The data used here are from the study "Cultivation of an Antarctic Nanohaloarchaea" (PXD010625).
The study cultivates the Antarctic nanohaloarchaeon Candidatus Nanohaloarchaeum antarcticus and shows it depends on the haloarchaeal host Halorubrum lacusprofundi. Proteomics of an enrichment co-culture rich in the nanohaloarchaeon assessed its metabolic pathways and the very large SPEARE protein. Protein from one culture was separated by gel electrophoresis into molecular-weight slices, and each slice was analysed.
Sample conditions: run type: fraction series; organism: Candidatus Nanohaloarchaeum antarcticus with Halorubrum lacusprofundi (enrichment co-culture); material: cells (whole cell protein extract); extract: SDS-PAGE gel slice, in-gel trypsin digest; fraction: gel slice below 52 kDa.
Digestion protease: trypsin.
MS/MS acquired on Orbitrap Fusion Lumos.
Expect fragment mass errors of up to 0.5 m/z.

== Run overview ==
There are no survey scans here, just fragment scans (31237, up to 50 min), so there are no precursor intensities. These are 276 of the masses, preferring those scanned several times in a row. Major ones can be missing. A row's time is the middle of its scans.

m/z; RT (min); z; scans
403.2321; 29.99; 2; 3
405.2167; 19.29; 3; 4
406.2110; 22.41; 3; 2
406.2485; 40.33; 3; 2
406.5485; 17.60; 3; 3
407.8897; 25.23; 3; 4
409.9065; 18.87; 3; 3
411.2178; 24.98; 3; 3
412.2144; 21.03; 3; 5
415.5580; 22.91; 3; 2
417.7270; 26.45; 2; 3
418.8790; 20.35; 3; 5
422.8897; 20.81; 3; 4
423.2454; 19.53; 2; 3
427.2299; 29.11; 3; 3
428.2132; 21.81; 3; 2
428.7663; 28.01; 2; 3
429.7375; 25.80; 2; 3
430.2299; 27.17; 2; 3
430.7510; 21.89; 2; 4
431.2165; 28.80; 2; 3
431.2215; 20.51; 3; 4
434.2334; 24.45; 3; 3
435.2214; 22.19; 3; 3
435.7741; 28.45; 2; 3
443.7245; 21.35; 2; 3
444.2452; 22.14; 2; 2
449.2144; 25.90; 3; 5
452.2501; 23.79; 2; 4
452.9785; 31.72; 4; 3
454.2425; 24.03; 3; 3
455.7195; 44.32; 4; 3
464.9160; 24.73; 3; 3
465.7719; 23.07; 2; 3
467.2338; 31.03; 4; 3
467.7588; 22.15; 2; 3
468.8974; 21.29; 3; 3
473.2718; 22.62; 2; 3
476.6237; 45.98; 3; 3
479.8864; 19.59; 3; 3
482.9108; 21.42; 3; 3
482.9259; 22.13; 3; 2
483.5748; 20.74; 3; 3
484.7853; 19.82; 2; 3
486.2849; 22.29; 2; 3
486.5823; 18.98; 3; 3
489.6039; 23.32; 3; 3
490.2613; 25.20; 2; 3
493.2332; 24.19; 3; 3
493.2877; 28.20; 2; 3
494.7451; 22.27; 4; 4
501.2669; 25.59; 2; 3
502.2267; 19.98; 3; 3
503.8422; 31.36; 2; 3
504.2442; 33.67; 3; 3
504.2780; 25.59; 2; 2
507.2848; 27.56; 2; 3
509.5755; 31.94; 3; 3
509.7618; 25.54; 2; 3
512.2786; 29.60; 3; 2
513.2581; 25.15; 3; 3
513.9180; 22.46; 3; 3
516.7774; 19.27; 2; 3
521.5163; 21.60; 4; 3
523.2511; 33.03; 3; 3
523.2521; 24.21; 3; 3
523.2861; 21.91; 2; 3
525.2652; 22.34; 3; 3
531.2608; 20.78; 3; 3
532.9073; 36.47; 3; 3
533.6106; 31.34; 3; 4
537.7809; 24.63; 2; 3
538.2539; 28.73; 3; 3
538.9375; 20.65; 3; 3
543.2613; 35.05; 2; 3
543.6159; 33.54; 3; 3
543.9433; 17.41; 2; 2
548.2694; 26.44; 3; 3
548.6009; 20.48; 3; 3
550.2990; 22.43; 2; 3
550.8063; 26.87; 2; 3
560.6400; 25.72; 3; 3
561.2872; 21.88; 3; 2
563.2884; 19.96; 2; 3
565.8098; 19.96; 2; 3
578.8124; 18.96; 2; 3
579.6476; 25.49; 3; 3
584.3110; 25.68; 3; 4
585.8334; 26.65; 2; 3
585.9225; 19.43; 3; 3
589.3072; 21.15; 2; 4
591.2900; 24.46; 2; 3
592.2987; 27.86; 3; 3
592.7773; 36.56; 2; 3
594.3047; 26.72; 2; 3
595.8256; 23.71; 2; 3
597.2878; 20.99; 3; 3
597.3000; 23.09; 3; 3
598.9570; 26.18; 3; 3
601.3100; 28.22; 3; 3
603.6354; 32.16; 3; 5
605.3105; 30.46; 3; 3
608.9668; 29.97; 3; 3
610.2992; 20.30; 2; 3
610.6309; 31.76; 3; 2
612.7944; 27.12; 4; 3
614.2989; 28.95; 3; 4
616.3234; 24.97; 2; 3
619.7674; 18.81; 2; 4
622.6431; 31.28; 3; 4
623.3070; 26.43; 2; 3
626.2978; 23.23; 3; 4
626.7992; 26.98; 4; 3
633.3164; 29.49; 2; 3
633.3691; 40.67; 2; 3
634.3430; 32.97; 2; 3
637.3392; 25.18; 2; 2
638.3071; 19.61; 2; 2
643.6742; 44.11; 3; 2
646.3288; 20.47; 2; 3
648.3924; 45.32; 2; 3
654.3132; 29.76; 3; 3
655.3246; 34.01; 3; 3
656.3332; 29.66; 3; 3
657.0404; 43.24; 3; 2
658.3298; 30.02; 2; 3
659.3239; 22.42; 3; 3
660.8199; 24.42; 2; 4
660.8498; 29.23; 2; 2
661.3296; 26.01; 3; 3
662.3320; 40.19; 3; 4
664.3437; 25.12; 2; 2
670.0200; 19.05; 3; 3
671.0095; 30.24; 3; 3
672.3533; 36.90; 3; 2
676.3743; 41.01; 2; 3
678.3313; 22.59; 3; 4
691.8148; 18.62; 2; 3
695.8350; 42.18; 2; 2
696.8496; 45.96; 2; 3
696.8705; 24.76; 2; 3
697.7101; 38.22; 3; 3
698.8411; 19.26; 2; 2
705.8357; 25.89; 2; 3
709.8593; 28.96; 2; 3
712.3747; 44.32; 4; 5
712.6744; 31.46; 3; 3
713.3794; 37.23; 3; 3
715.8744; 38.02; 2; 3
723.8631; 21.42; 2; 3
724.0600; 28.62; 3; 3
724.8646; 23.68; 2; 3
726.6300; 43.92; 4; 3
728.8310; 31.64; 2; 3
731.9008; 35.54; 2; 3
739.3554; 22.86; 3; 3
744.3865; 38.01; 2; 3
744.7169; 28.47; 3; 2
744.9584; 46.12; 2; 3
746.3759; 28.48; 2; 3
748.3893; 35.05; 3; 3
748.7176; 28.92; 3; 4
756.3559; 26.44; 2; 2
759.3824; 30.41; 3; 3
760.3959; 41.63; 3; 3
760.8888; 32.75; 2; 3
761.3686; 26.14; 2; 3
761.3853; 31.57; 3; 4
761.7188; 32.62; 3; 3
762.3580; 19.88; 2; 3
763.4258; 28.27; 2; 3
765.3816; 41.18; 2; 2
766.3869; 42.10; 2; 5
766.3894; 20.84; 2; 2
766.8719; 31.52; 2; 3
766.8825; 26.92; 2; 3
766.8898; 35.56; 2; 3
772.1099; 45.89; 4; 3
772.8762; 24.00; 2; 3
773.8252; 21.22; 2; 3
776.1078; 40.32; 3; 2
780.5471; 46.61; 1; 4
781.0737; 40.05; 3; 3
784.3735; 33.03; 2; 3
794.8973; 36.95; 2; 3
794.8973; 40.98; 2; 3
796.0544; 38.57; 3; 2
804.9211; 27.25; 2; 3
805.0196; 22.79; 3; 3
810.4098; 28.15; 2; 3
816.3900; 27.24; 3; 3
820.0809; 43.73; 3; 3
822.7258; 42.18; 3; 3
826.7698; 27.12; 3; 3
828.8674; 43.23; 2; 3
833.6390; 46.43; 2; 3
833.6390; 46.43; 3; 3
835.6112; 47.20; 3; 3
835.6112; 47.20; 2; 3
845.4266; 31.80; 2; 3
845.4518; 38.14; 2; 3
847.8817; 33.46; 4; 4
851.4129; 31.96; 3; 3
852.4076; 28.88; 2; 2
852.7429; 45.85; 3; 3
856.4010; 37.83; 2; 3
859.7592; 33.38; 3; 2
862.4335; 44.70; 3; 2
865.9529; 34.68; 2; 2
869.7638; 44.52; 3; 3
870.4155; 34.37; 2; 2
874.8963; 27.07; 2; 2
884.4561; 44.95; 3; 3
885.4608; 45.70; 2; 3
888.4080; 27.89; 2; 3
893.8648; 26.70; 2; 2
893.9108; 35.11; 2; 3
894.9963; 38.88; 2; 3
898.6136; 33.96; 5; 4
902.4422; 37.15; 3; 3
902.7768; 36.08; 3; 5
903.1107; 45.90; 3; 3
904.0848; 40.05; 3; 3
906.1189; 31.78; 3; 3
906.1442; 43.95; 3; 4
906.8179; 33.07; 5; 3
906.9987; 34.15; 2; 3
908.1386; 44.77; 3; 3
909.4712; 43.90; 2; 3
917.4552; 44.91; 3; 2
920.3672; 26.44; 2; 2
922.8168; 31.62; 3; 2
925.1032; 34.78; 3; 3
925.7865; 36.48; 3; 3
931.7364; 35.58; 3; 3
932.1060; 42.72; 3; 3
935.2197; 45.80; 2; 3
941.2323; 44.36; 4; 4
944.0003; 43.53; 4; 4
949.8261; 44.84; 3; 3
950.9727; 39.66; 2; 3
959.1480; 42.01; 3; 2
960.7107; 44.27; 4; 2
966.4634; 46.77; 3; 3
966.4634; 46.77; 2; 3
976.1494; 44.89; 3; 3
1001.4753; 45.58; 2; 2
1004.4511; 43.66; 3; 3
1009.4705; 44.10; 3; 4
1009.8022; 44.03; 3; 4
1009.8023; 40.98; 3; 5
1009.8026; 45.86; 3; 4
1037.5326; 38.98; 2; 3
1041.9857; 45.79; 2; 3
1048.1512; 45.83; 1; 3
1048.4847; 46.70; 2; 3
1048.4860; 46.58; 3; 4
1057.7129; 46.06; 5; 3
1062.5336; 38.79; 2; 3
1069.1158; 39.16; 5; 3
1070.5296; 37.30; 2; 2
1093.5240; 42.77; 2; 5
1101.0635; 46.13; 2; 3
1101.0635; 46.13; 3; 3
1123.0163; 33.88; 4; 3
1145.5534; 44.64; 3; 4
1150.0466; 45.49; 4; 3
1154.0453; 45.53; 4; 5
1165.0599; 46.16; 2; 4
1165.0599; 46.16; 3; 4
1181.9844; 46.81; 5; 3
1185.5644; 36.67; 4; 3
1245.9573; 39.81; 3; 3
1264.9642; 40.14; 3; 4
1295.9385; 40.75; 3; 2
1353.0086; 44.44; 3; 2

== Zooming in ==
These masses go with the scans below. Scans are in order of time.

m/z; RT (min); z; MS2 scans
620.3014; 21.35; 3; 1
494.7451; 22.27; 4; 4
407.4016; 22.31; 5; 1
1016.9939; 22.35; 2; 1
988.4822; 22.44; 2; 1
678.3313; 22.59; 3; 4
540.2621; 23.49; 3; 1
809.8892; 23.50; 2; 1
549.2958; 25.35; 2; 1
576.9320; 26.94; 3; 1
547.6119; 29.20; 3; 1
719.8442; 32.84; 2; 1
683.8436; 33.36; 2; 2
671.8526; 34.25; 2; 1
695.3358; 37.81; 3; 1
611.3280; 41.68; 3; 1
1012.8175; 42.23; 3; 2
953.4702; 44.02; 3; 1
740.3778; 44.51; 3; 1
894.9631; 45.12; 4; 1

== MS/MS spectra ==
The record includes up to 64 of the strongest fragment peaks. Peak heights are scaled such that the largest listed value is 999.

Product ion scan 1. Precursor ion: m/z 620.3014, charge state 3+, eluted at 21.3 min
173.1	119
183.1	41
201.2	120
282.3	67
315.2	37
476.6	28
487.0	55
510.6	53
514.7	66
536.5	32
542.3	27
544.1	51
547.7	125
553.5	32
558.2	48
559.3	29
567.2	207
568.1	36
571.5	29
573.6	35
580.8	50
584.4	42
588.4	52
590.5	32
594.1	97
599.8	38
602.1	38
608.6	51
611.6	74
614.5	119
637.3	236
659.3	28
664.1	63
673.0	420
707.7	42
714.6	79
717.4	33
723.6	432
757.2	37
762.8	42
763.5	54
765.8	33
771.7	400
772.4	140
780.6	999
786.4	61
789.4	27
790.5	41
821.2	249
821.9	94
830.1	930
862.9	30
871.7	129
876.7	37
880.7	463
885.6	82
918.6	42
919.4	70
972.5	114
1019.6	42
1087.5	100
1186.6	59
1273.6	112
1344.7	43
Matches: no reliable match

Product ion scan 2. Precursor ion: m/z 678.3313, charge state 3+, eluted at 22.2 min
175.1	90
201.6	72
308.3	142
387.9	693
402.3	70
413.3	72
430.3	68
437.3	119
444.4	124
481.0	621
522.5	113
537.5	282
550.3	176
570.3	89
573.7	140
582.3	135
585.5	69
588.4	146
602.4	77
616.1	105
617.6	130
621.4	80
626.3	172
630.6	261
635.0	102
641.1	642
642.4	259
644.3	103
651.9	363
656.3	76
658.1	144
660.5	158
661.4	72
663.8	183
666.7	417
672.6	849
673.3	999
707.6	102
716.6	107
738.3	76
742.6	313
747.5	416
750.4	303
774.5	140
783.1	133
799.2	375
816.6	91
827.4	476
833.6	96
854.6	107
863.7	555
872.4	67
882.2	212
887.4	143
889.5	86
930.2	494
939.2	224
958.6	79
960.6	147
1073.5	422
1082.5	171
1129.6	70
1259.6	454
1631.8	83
Matches:
* [+57.0215]-LHELEAHADADTAAEARR, probability 0.40
* LH[+57.0215]ELEAHADADTAAEARR, probability 0.35
Localization is not certain.
Annotation, taking the likeliest candidate: y1+ 175.1 | y3+ 402.3 | y3++ 201.6 | y5+ 602.4 | y6+ 673.3 | y7+ 774.5 | y7++ 387.9 | y8+ 889.5 | y9+ 960.6 | y9++ 481.0 | y11++ 573.7 | y12++ 642.4 | y14++ 742.6 | y15++ 799.2 | y16++ 863.7 | b2+ 308.3 | b3+ 437.3 | b4+ 550.3 | b6+ 750.4 | b7+ 887.4 | b7++ 444.4 | b8+ 958.6 | b9+ 1073.5 | b9++ 537.5 | b11+ 1259.6 | b11++ 630.6 | b13++ 716.6 | b15+ 1631.8 | b15++ 816.6 | b17++ 930.2 | y6-NH3+ 656.3 | y8-NH3+ 872.4 | y11-NH3+ 1129.6 | y16-H2O++ 854.6 | b11-H2O++ 621.4 | b13-H2O++ 707.6 | parent-H2O+++ 672.6

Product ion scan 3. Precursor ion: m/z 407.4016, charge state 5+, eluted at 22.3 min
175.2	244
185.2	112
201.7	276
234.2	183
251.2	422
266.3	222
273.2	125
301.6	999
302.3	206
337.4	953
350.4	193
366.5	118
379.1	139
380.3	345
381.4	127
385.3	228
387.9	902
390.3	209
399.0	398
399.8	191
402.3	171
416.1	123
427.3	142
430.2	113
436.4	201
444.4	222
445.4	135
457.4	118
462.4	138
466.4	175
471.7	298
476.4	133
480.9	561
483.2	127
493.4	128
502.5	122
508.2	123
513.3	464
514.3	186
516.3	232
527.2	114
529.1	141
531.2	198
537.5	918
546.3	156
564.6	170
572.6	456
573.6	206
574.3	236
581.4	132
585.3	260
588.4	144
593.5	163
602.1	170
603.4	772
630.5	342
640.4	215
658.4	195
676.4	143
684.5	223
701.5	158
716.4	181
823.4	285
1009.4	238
Matches:
* LHELEAH[+57.0215]ADADTAAEARR, probability 0.55
* LHELE[+57.0215]AHADADTAAEARR, probability 0.15
Localization is not certain.
Annotation, taking the likeliest candidate: y1+ 175.2 | y3+ 402.3 | y6++ 337.4 | y7++ 387.9 | y9++ 480.9 | b2+ 251.2 | b3+ 380.3 | b4+ 493.4 | b7++ 444.4 | b9++ 537.5 | b10++ 572.6 | b11++ 630.5 | b13++ 716.4 | y3-NH3+ 385.3 | y5-NH3+ 585.3 | b3+ isotope 381.4

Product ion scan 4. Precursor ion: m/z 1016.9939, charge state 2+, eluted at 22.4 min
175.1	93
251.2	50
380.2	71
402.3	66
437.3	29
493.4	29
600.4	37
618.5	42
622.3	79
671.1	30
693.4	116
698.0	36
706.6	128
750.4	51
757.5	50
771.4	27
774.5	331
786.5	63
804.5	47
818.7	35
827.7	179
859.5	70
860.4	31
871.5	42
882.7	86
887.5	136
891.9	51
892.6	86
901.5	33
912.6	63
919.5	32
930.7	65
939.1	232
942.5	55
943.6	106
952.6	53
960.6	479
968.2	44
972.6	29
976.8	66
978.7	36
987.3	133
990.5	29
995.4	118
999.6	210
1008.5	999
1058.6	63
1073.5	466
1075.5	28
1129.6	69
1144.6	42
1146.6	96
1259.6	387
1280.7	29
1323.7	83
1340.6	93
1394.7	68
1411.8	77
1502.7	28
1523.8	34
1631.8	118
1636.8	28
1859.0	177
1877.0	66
Matches:
* LHELEAH[+57.0215]ADADTAAEARR, probability 0.75
Annotation: y1+ 175.1 | y3+ 402.3 | y7+ 774.5 | y10+ 1075.5 | y11+ 1146.6 | y12+ 1340.6 | y13+ 1411.8 | y13++ 706.6 | y15++ 827.7 | y16++ 891.9 | b2+ 251.2 | b3+ 380.2 | b4+ 493.4 | b5+ 622.3 | b6+ 693.4 | b7+ 887.5 | b9+ 1073.5 | b10+ 1144.6 | b11+ 1259.6 | b14+ 1502.7 | b15+ 1631.8 | b17+ 1859.0 | y7-NH3+ 757.5 | y8-H2O+ 871.5 | y9-H2O+ 942.5 | y9-NH3+ 943.6 | y10-NH3+ 1058.6 | y11-NH3+ 1129.6 | y12-NH3+ 1323.7 | y13-NH3+ 1394.7 | y14-NH3+ 1523.8 | y15-NH3+ 1636.8 | a7+ 859.5 | y9+ or y17++ 960.6 | parent-H2O++ 1008.5

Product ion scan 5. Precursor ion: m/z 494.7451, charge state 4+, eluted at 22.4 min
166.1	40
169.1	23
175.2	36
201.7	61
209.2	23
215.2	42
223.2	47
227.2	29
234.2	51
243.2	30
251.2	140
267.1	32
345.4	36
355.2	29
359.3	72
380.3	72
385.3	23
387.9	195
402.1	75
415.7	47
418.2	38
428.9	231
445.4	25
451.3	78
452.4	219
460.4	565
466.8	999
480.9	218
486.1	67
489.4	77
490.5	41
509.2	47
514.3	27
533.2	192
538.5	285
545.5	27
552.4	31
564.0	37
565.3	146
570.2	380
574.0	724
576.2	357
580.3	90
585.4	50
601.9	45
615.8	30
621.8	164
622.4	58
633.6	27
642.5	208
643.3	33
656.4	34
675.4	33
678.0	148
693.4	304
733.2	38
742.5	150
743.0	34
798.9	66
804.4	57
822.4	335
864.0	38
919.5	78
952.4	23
Matches:
* LHELEAHADADTAAEARR, probability 0.99
Annotation: y1+ 175.2 | y7++ 387.9 | y9++ 480.9 | y10++ 538.5 | y11++ 574.0 | y12++ 642.5 | y12+++ 428.9 | y13++ 678.0 | y13+++ 452.4 | y14++ 742.5 | y15++ 798.9 | y15+++ 533.2 | y16+++ 576.2 | y17+++ 621.8 | b2+ 251.2 | b3+ 380.3 | b5+ 622.4 | b6+ 693.4 | b11++ 601.9 | y6-NH3+ 656.4 | b6-H2O+ 675.4 | a2+ 223.2

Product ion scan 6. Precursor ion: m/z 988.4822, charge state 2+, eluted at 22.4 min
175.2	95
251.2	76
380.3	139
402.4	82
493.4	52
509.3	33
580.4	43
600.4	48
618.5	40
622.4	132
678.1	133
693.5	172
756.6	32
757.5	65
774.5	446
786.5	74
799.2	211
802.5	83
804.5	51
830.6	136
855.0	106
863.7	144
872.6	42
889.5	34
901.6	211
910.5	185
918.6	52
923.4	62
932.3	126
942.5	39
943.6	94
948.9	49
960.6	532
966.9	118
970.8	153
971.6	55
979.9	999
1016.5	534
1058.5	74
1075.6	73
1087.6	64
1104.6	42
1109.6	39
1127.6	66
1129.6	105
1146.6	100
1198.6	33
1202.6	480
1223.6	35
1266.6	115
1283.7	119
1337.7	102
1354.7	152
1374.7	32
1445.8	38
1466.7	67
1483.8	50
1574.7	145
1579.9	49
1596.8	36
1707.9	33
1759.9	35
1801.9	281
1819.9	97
The same neutral mass as scan 5, in a different charge state and at about the same time. Shared peaks include that scan's b2+, b3+, b5+, b6+, y1+, y13++ and y15++.
Matches:
* LHELEAHADADTAAEARR, probability 0.99
Annotation: y1+ 175.2 | y3+ 402.4 | y7+ 774.5 | y8+ 889.5 | y9+ 960.6 | y10+ 1075.6 | y11+ 1146.6 | y12+ 1283.7 | y13+ 1354.7 | y13++ 678.1 | y14+ 1483.8 | y15+ 1596.8 | y15++ 799.2 | y16++ 863.7 | y17++ 932.3 | b2+ 251.2 | b3+ 380.3 | b4+ 493.4 | b5+ 622.4 | b6+ 693.5 | b7+ 830.6 | b8+ 901.6 | b9+ 1016.5 | b10+ 1087.6 | b11+ 1202.6 | b13+ 1374.7 | b14+ 1445.8 | b15+ 1574.7 | b17+ 1801.9 | y7-H2O+ 756.6 | y7-NH3+ 757.5 | y8-NH3+ 872.6 | y9-H2O+ 942.5 | y9-NH3+ 943.6 | y10-NH3+ 1058.5 | y11-NH3+ 1129.6 | y12-NH3+ 1266.6 | y13-NH3+ 1337.7 | y14-NH3+ 1466.7 | y15-NH3+ 1579.9 | y16-H2O+ 1707.9 | a7+ 802.5 | parent-H2O++ 979.9

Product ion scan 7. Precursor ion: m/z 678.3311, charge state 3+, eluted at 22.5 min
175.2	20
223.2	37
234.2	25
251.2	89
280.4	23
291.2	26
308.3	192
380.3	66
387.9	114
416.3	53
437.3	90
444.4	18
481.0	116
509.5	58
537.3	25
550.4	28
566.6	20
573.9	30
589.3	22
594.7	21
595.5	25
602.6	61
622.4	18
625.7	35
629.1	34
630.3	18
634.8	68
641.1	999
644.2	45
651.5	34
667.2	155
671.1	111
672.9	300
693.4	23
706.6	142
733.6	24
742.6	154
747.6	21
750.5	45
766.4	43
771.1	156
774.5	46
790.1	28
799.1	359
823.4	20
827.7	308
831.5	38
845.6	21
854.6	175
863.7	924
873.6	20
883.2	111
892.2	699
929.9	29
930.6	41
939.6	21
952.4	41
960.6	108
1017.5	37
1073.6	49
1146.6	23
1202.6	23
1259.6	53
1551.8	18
Matches: unidentified

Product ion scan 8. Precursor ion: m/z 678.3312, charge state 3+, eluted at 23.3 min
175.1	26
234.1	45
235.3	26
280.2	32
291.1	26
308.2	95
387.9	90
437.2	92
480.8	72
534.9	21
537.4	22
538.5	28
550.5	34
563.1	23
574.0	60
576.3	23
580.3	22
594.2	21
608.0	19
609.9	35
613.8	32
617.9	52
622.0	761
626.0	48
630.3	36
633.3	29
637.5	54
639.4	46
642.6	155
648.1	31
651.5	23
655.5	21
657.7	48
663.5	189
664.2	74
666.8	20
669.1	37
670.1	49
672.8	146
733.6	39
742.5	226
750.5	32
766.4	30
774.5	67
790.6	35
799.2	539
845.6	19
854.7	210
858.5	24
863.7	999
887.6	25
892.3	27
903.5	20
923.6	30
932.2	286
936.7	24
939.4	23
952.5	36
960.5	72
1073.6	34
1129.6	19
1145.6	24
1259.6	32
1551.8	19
Matches:
* [+57.0215]-LHELEAHADADTAAEARR, probability 0.45
* LH[+57.0215]ELEAHADADTAAEARR, probability 0.40
Localization is not certain.
Annotation, taking the likeliest candidate: y1+ 175.1 | y7+ 774.5 | y7++ 387.9 | y9+ 960.5 | y9++ 480.8 | y10++ 538.5 | y11++ 574.0 | y12++ 642.6 | y14++ 742.5 | y15++ 799.2 | y16++ 863.7 | y17++ 932.2 | y17+++ 622.0 | b2+ 308.2 | b3+ 437.2 | b4+ 550.5 | b6+ 750.5 | b7+ 887.6 | b9+ 1073.6 | b9++ 537.4 | b11+ 1259.6 | b11++ 630.3 | y6-H2O+ 655.5 | y16-H2O++ 854.7 | a2+ 280.2 | parent-H2O+++ 672.8

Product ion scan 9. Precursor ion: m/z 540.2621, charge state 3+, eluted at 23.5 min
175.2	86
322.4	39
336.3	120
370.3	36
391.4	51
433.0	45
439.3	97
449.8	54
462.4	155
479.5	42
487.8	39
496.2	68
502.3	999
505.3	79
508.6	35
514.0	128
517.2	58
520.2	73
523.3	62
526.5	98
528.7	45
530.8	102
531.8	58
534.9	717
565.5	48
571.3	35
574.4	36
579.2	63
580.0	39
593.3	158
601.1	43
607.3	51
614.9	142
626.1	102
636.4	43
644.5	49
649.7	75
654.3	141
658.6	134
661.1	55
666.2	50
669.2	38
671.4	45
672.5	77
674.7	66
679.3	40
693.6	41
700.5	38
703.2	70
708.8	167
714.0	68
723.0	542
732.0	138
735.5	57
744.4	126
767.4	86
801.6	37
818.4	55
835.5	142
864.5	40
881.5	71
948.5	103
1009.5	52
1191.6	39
Matches:
* DRRNELNQMASER, probability 0.99
Annotation: y1+ 175.2 | y3+ 391.4 | y4+ 462.4 | y5+ 593.3 | y7+ 835.5 | y8+ 948.5 | y10+ 1191.6 | y12+++ 502.3 | b5+ 671.4 | b5++ 336.3 | b8++ 514.0 | b9++ 579.2 | b10++ 614.9 | b11++ 658.6 | b11+++ 439.3 | b12++ 723.0 | y7-NH3+ 818.4 | b5-NH3+ 654.3 | b6-NH3+ 767.4 | b7-NH3+ 881.5

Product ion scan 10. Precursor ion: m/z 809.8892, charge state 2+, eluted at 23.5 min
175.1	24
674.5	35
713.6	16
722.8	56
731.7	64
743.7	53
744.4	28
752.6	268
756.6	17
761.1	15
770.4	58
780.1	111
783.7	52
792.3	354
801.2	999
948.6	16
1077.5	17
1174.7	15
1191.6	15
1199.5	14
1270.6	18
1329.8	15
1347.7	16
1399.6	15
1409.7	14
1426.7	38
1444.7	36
Matches:
* DRRNELNQMASER, probability 0.99
Annotation: y1+ 175.1 | y9+ 1077.5 | y11+ 1347.7 | y11++ 674.5 | y12++ 752.6 | b12+ 1444.7 | b12++ 722.8 | b12-H2O+ 1426.7 | parent-H2O++ 801.2

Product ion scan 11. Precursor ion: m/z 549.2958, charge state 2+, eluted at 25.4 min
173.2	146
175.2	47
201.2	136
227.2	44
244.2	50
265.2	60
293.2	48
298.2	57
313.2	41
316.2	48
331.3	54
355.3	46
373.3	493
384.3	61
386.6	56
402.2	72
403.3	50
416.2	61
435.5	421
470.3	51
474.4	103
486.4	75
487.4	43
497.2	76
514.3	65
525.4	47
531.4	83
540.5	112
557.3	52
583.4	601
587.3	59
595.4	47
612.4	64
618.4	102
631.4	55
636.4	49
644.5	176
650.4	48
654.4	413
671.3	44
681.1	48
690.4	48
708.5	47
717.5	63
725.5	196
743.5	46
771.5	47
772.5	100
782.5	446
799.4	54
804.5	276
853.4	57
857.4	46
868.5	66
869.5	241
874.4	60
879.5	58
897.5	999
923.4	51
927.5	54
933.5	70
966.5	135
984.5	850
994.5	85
Matches:
* LSDGAAPLPEK, probability 0.99
Annotation: y3+ 373.3 | y4+ 486.4 | y5+ 583.4 | y6+ 654.4 | y8+ 782.5 | y9+ 897.5 | y10+ 984.5 | b2+ 201.2 | b3+ 316.2 | b7+ 612.4 | y6-H2O+ 636.4 | y7-NH3+ 708.5 | y9-H2O+ 879.5 | y10-H2O+ 966.5 | b3-H2O+ 298.2 | b6-H2O+ 497.2 | b9-H2O+ 804.5 | b10-H2O+ 933.5 | a2+ 173.2 | a5+ 416.2 | y7+ or b8+ 725.5 | parent-H2O++ 540.5

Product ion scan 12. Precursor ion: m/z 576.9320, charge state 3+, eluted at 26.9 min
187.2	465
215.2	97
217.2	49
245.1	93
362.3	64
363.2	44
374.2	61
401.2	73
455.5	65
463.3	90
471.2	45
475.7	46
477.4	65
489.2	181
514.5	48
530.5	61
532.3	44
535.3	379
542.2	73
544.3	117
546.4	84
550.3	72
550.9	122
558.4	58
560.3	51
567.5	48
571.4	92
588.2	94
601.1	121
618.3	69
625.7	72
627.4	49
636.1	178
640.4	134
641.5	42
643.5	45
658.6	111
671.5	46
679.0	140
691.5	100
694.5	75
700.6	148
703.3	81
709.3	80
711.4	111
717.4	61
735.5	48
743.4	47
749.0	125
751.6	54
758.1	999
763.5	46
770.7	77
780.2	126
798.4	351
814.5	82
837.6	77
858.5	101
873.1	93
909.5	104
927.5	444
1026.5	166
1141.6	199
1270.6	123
Matches:
* TIDEEDVESAYDKSK, probability 0.99
Annotation: y3+ 362.3 | y4+ 477.4 | y5+ 640.4 | y6+ 711.4 | y7+ 798.4 | y8+ 927.5 | y9+ 1026.5 | y10+ 1141.6 | y11+ 1270.6 | y11++ 636.1 | y12++ 700.6 | y13++ 758.1 | y14++ 814.5 | b2+ 215.2 | b5+ 588.2 | b6+ 703.3 | y2-NH3+ 217.2 | y6-NH3+ 694.5 | y12-H2O++ 691.5 | a2+ 187.2 | a5+ 560.3 | y5+ isotope 641.5

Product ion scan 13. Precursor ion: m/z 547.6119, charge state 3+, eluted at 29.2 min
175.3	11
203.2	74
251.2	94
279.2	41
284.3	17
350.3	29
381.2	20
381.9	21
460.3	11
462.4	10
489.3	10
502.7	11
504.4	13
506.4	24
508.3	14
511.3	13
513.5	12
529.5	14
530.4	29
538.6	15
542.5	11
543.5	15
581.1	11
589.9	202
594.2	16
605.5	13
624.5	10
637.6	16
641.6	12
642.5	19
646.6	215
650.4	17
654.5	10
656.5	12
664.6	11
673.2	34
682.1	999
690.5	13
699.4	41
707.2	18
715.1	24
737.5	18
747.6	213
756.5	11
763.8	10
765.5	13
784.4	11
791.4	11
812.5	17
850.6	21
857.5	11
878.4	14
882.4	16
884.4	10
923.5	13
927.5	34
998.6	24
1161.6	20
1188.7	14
Matches:
* FMAISSQDRVPYAR, probability 0.99
Annotation: y4+ 506.4 | y6++ 381.2 | y10++ 589.9 | y11++ 646.6 | y12++ 682.1 | y13++ 747.6 | b2+ 279.2 | b3+ 350.3 | y12-H2O++ 673.2 | a2+ 251.2

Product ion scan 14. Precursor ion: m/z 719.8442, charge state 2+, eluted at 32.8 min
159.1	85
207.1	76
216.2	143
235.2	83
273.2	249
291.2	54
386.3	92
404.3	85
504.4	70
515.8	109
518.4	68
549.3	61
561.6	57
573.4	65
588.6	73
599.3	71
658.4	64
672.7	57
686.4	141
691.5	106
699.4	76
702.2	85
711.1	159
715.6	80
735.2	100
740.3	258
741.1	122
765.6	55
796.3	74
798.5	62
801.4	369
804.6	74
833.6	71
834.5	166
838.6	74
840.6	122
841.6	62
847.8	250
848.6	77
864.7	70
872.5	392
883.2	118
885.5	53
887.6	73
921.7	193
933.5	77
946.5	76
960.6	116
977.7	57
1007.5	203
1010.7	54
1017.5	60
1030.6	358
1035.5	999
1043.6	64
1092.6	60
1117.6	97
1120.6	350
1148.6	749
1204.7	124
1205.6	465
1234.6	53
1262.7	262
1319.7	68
Matches:
* SDDRVIDAYLGGGT, probability 0.99
Annotation: y4+ 291.2 | y5+ 404.3 | y11++ 561.6 | b5+ 573.4 | b6+ 686.4 | b7+ 801.4 | b8+ 872.5 | b9+ 1035.5 | b10+ 1148.6 | b11+ 1205.6 | b12+ 1262.7 | b13+ 1319.7 | y2-H2O+ 159.1 | y3-H2O+ 216.2 | y4-H2O+ 273.2 | y5-H2O+ 386.3 | y6-H2O+ 549.3 | b9-H2O+ 1017.5 | a6+ 658.4 | a9+ 1007.5 | a10+ 1120.6 | a12+ 1234.6 | parent-H2O++ 711.1

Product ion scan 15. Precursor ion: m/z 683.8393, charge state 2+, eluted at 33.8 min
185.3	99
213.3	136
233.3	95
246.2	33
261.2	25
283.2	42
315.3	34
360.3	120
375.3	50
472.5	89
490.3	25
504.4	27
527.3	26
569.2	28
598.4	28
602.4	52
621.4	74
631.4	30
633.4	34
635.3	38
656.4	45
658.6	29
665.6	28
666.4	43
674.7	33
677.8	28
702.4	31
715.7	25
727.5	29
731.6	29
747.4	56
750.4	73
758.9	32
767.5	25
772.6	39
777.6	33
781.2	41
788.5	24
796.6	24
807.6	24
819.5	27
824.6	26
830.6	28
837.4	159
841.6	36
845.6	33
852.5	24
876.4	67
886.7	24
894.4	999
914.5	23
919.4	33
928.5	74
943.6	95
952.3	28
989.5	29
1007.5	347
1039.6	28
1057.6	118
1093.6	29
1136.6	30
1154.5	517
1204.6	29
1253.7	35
Matches:
* LVFIGSEMDEAR, probability 0.99
Annotation: y2+ 246.2 | y3+ 375.3 | y4+ 490.3 | y5+ 621.4 | y6+ 750.4 | y7+ 837.4 | y8+ 894.4 | y9+ 1007.5 | y9++ 504.4 | y10+ 1154.5 | y11+ 1253.7 | b2+ 213.3 | b3+ 360.3 | y8-H2O+ 876.4 | y9-H2O+ 989.5 | y10-H2O+ 1136.6 | a2+ 185.3 | a10+ 1093.6

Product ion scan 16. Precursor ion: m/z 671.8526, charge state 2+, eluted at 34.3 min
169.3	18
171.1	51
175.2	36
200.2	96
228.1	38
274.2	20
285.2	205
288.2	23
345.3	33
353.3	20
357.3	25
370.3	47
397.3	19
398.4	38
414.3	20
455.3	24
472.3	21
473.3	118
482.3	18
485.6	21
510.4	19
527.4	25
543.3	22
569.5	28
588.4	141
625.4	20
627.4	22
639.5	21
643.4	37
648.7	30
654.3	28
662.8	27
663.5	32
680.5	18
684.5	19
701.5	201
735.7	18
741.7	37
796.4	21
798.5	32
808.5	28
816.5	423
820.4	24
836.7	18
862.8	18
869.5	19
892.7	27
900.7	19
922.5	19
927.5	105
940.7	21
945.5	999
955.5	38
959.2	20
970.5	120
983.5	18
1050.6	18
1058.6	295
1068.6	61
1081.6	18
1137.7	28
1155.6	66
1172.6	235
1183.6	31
Matches:
* GINIEDLDQAVR, probability 0.99
Annotation: y1+ 175.2 | y2+ 274.2 | y3+ 345.3 | y4+ 473.3 | y5+ 588.4 | y6+ 701.5 | y7+ 816.5 | y8+ 945.5 | y9+ 1058.6 | y10+ 1172.6 | y11++ 643.4 | b2+ 171.1 | b3+ 285.2 | b4+ 398.4 | b5+ 527.4 | y4-H2O+ 455.3 | y7-H2O+ 798.5 | y8-H2O+ 927.5 | y10-NH3+ 1155.6 | b6-NH3+ 625.4 | a4+ 370.3 | a9+ 970.5

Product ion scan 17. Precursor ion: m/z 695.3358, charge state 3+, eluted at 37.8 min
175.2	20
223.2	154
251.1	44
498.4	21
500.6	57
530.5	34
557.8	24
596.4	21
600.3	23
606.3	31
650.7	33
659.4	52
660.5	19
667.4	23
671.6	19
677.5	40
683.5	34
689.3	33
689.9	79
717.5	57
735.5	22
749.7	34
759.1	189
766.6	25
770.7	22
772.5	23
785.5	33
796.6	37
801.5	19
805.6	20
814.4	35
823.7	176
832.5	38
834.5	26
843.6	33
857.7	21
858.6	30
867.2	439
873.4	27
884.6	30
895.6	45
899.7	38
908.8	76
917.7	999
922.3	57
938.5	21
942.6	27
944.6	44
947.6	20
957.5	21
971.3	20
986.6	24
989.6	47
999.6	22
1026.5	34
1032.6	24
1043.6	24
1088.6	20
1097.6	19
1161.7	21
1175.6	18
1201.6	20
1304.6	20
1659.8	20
Matches:
* SYTSEESWDRAIELLER, probability 0.99
Annotation: y1+ 175.2 | y4+ 530.5 | y5+ 659.4 | y6+ 772.5 | y7+ 843.6 | y8+ 999.6 | y9++ 557.8 | y12++ 759.1 | y13++ 823.7 | y14++ 867.2 | y15++ 917.7 | b2+ 251.1 | b14++ 834.5 | a2+ 223.2 | y5+ isotope 660.5

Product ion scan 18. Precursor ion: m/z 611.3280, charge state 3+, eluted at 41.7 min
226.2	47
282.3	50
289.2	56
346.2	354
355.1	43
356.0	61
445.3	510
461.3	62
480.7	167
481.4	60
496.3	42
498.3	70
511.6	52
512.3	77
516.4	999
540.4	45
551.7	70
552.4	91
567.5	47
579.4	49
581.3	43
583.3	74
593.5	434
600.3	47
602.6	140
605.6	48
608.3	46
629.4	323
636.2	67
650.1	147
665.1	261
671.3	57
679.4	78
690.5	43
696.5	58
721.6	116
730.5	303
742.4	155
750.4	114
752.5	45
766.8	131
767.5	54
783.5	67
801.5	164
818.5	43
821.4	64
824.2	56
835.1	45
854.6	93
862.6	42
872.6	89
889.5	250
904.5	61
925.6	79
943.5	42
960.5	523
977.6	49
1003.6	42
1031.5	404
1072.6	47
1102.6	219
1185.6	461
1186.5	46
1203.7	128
Matches:
* APLPYEAFAAATLAVGGGR, probability 0.99
Annotation: y3+ 289.2 | y4+ 346.2 | y5+ 445.3 | y6+ 516.4 | y7+ 629.4 | y8+ 730.5 | y9+ 801.5 | y10+ 872.6 | y11+ 943.5 | y13++ 581.3 | b3+ 282.3 | b6+ 671.3 | b7+ 742.4 | b8+ 889.5 | b9+ 960.5 | b9++ 480.7 | b10+ 1031.5 | b11+ 1102.6 | b12+ 1203.7 | b12++ 602.6 | y6-H2O+ 498.3 | y9-H2O+ 783.5 | y10-H2O+ 854.6 | y12-H2O+ 1072.6 | b12-H2O+ 1185.6 | b12-H2O++ 593.5 | b13-H2O++ 650.1 | b12-H2O+ isotope 1186.5

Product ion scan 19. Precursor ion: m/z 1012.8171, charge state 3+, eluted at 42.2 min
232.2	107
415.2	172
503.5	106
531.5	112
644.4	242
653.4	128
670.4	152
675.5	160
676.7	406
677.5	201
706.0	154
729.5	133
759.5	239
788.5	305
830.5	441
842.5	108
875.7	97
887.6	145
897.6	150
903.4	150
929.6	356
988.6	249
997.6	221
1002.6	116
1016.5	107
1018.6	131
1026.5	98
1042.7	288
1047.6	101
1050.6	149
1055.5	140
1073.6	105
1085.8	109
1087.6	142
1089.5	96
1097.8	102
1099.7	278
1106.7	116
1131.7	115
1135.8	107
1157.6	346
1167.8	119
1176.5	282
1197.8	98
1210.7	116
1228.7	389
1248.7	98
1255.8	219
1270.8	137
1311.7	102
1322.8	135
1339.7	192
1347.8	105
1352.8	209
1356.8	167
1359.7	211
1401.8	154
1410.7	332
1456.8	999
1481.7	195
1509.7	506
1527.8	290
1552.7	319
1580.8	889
Matches:
* AYSADADVTRC[+57.0215]EAVAPMADLVADLALDGR, probability 0.99
Annotation: y2+ 232.2 | y5+ 531.5 | y6+ 644.4 | y7+ 759.5 | y8+ 830.5 | y9+ 929.6 | y10+ 1042.7 | y11+ 1157.6 | y12+ 1228.7 | y13+ 1359.7 | y14+ 1456.8 | y15+ 1527.8 | y25++ 1322.8 | y27++ 1401.8 | b10+ 1050.6 | b12+ 1339.7 | b12++ 670.4 | b13+ 1410.7 | b13++ 706.0 | b14+ 1509.7 | b15+ 1580.8 | y12-H2O+ or b11+ 1210.7

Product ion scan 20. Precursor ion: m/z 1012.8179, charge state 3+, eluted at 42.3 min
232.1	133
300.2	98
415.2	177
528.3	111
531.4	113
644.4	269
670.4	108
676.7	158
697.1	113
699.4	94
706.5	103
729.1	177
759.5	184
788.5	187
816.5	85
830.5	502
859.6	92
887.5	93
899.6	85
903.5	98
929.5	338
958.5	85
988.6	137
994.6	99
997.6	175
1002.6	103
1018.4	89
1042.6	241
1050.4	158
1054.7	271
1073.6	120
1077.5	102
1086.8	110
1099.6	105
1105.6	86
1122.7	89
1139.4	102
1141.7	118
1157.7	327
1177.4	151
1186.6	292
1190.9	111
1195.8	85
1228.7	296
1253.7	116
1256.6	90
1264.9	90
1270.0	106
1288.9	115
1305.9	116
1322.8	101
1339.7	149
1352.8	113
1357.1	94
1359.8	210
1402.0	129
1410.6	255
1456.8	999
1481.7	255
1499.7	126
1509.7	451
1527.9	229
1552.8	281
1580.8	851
The same precursor as scan 19 and at about the same time. Recurring here: scan 19's y10+, y11+, y12+, y13+, y14+, y15+, y25++ and y27++.
Matches:
* AYSADADVTRC[+57.0215]EAVAPMADLVADLALDGR, probability 0.99
Annotation: y2+ 232.1 | y5+ 531.4 | y6+ 644.4 | y7+ 759.5 | y8+ 830.5 | y9+ 929.5 | y10+ 1042.6 | y11+ 1157.7 | y12+ 1228.7 | y13+ 1359.8 | y14+ 1456.8 | y14++ 729.1 | y15+ 1527.9 | y21++ 1122.7 | y25++ 1322.8 | y27++ 1402.0 | b10+ 1050.4 | b12+ 1339.7 | b12++ 670.4 | b13+ 1410.6 | b14+ 1509.7 | b15+ 1580.8 | b20++ 1054.7 | b24++ 1253.7

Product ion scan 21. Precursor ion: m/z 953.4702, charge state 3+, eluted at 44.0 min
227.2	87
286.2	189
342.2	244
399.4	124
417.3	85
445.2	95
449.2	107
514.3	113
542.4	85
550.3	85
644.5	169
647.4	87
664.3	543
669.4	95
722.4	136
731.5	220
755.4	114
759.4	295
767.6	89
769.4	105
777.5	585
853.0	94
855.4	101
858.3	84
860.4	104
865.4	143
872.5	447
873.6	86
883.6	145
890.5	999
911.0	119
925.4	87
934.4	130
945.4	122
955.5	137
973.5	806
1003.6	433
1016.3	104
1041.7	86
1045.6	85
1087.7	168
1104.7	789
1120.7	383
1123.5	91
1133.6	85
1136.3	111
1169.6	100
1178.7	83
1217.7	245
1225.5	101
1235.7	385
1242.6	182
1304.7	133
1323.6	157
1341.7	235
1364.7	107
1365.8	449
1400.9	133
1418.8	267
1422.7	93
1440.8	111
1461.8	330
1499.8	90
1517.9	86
Matches:
* VWIDEDNTPDGVVNSLTIILNTGGC[+57.0215]R, probability 0.99
Annotation: y4+ 449.2 | y5+ 550.3 | y6+ 664.3 | y7+ 777.5 | y8+ 890.5 | y9+ 1003.6 | y10+ 1104.7 | y11+ 1217.7 | y12+ 1304.7 | y13+ 1418.8 | y14+ 1517.9 | b2+ 286.2 | b3+ 399.4 | b4+ 514.3 | b7+ 872.5 | b8+ 973.5 | b11+ 1242.6 | b12+ 1341.7 | b13+ 1440.8 | b19++ 1041.7 | y14-H2O+ 1499.8 | b7-NH3+ 855.4 | b8-H2O+ 955.5 | b11-NH3+ 1225.5 | b12-H2O+ 1323.6 | b13-H2O+ 1422.7 | y14++ or y7-H2O+ 759.4 | b7+ isotope 873.6

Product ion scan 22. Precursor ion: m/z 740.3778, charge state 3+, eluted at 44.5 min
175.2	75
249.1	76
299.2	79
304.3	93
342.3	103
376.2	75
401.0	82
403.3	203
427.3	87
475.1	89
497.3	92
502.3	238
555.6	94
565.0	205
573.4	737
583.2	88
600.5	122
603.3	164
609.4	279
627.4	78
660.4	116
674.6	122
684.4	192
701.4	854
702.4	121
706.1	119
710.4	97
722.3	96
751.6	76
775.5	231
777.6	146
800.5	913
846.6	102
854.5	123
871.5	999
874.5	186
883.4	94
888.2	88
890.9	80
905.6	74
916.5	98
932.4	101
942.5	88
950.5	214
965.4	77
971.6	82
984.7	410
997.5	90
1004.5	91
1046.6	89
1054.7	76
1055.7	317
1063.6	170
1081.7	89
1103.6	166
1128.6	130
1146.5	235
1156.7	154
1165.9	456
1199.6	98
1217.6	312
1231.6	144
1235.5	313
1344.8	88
Matches:
* EFTDQVDDLTALAVQAVVER, probability 0.99
Annotation: y1+ 175.2 | y2+ 304.3 | y3+ 403.3 | y4+ 502.3 | y5+ 573.4 | y6+ 701.4 | y7+ 800.5 | y7++ 401.0 | y8+ 871.5 | y9+ 984.7 | y10+ 1055.7 | y11+ 1156.7 | b8+ 950.5 | b9+ 1063.6 | b10++ 583.2 | b11+ 1235.5 | b13++ 710.4 | y8-NH3+ 854.5 | b5-H2O+ 603.3 | b8-H2O+ 932.4 | b10-H2O+ 1146.5 | b11-H2O+ 1217.6 | b11-H2O++ 609.4 | a2+ 249.1

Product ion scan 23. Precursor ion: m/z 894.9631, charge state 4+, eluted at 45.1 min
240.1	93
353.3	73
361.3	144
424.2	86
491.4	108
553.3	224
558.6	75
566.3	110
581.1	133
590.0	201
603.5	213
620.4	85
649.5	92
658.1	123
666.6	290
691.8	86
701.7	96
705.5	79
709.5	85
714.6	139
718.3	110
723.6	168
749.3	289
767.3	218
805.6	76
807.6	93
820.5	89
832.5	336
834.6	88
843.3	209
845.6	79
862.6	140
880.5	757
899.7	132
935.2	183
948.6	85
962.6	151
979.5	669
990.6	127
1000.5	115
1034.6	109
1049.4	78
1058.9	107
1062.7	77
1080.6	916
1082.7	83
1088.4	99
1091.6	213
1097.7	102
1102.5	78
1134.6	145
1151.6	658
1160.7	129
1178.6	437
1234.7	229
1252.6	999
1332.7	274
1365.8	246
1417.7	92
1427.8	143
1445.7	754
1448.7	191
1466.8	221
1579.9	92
Matches:
* AGSGALTHGQPNSPGIPAALAELTLTATFNDLESVR, probability 0.99
Annotation: y3+ 361.3 | y5+ 603.5 | y6+ 718.3 | y7+ 832.5 | y8+ 979.5 | y9+ 1080.6 | y10+ 1151.6 | y11+ 1252.6 | y12+ 1365.8 | y13+ 1466.8 | y14+ 1579.9 | y32+++ 1102.5 | b10+ 880.5 | b12+ 1091.6 | b13+ 1178.6 | b13++ 590.0 | b15+ 1332.7 | b16+ 1445.7 | b16++ 723.6 | b18++ 807.6 | b19++ 843.3 | b20++ 899.7 | b21++ 935.2 | y8-NH3+ 962.6 | y9-H2O+ 1062.7 | y10-NH3+ 1134.6 | y13-H2O+ 1448.7 | b16-H2O+ 1427.8 | b22-H2O++ 990.6 | b24-H2O++ 1097.7 | a16+ 1417.7 | y24-H2O++ or y11-H2O+ 1234.7

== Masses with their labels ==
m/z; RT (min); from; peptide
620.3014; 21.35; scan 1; unknown
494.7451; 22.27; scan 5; LHELEAHADADTAAEARR
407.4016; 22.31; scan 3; LHELEAH[+57.0215]ADADTAAEARR (uncertain)
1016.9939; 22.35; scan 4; LHELEAH[+57.0215]ADADTAAEARR (uncertain)
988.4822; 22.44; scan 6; LHELEAHADADTAAEARR
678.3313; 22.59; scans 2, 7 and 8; [+57.0215]-LHELEAHADADTAAEARR (site uncertain)
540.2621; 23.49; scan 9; DRRNELNQMASER
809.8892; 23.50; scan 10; DRRNELNQMASER
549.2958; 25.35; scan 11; LSDGAAPLPEK
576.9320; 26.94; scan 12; TIDEEDVESAYDKSK
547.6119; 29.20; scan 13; FMAISSQDRVPYAR
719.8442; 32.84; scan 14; SDDRVIDAYLGGGT
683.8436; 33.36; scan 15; LVFIGSEMDEAR
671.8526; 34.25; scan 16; GINIEDLDQAVR
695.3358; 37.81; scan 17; SYTSEESWDRAIELLER
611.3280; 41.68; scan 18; APLPYEAFAAATLAVGGGR
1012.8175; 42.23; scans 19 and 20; AYSADADVTRC[+57.0215]EAVAPMADLVADLALDGR
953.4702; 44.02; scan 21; VWIDEDNTPDGVVNSLTIILNTGGC[+57.0215]R
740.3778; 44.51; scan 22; EFTDQVDDLTALAVQAVVER
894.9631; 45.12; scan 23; AGSGALTHGQPNSPGIPAALAELTLTATFNDLESVR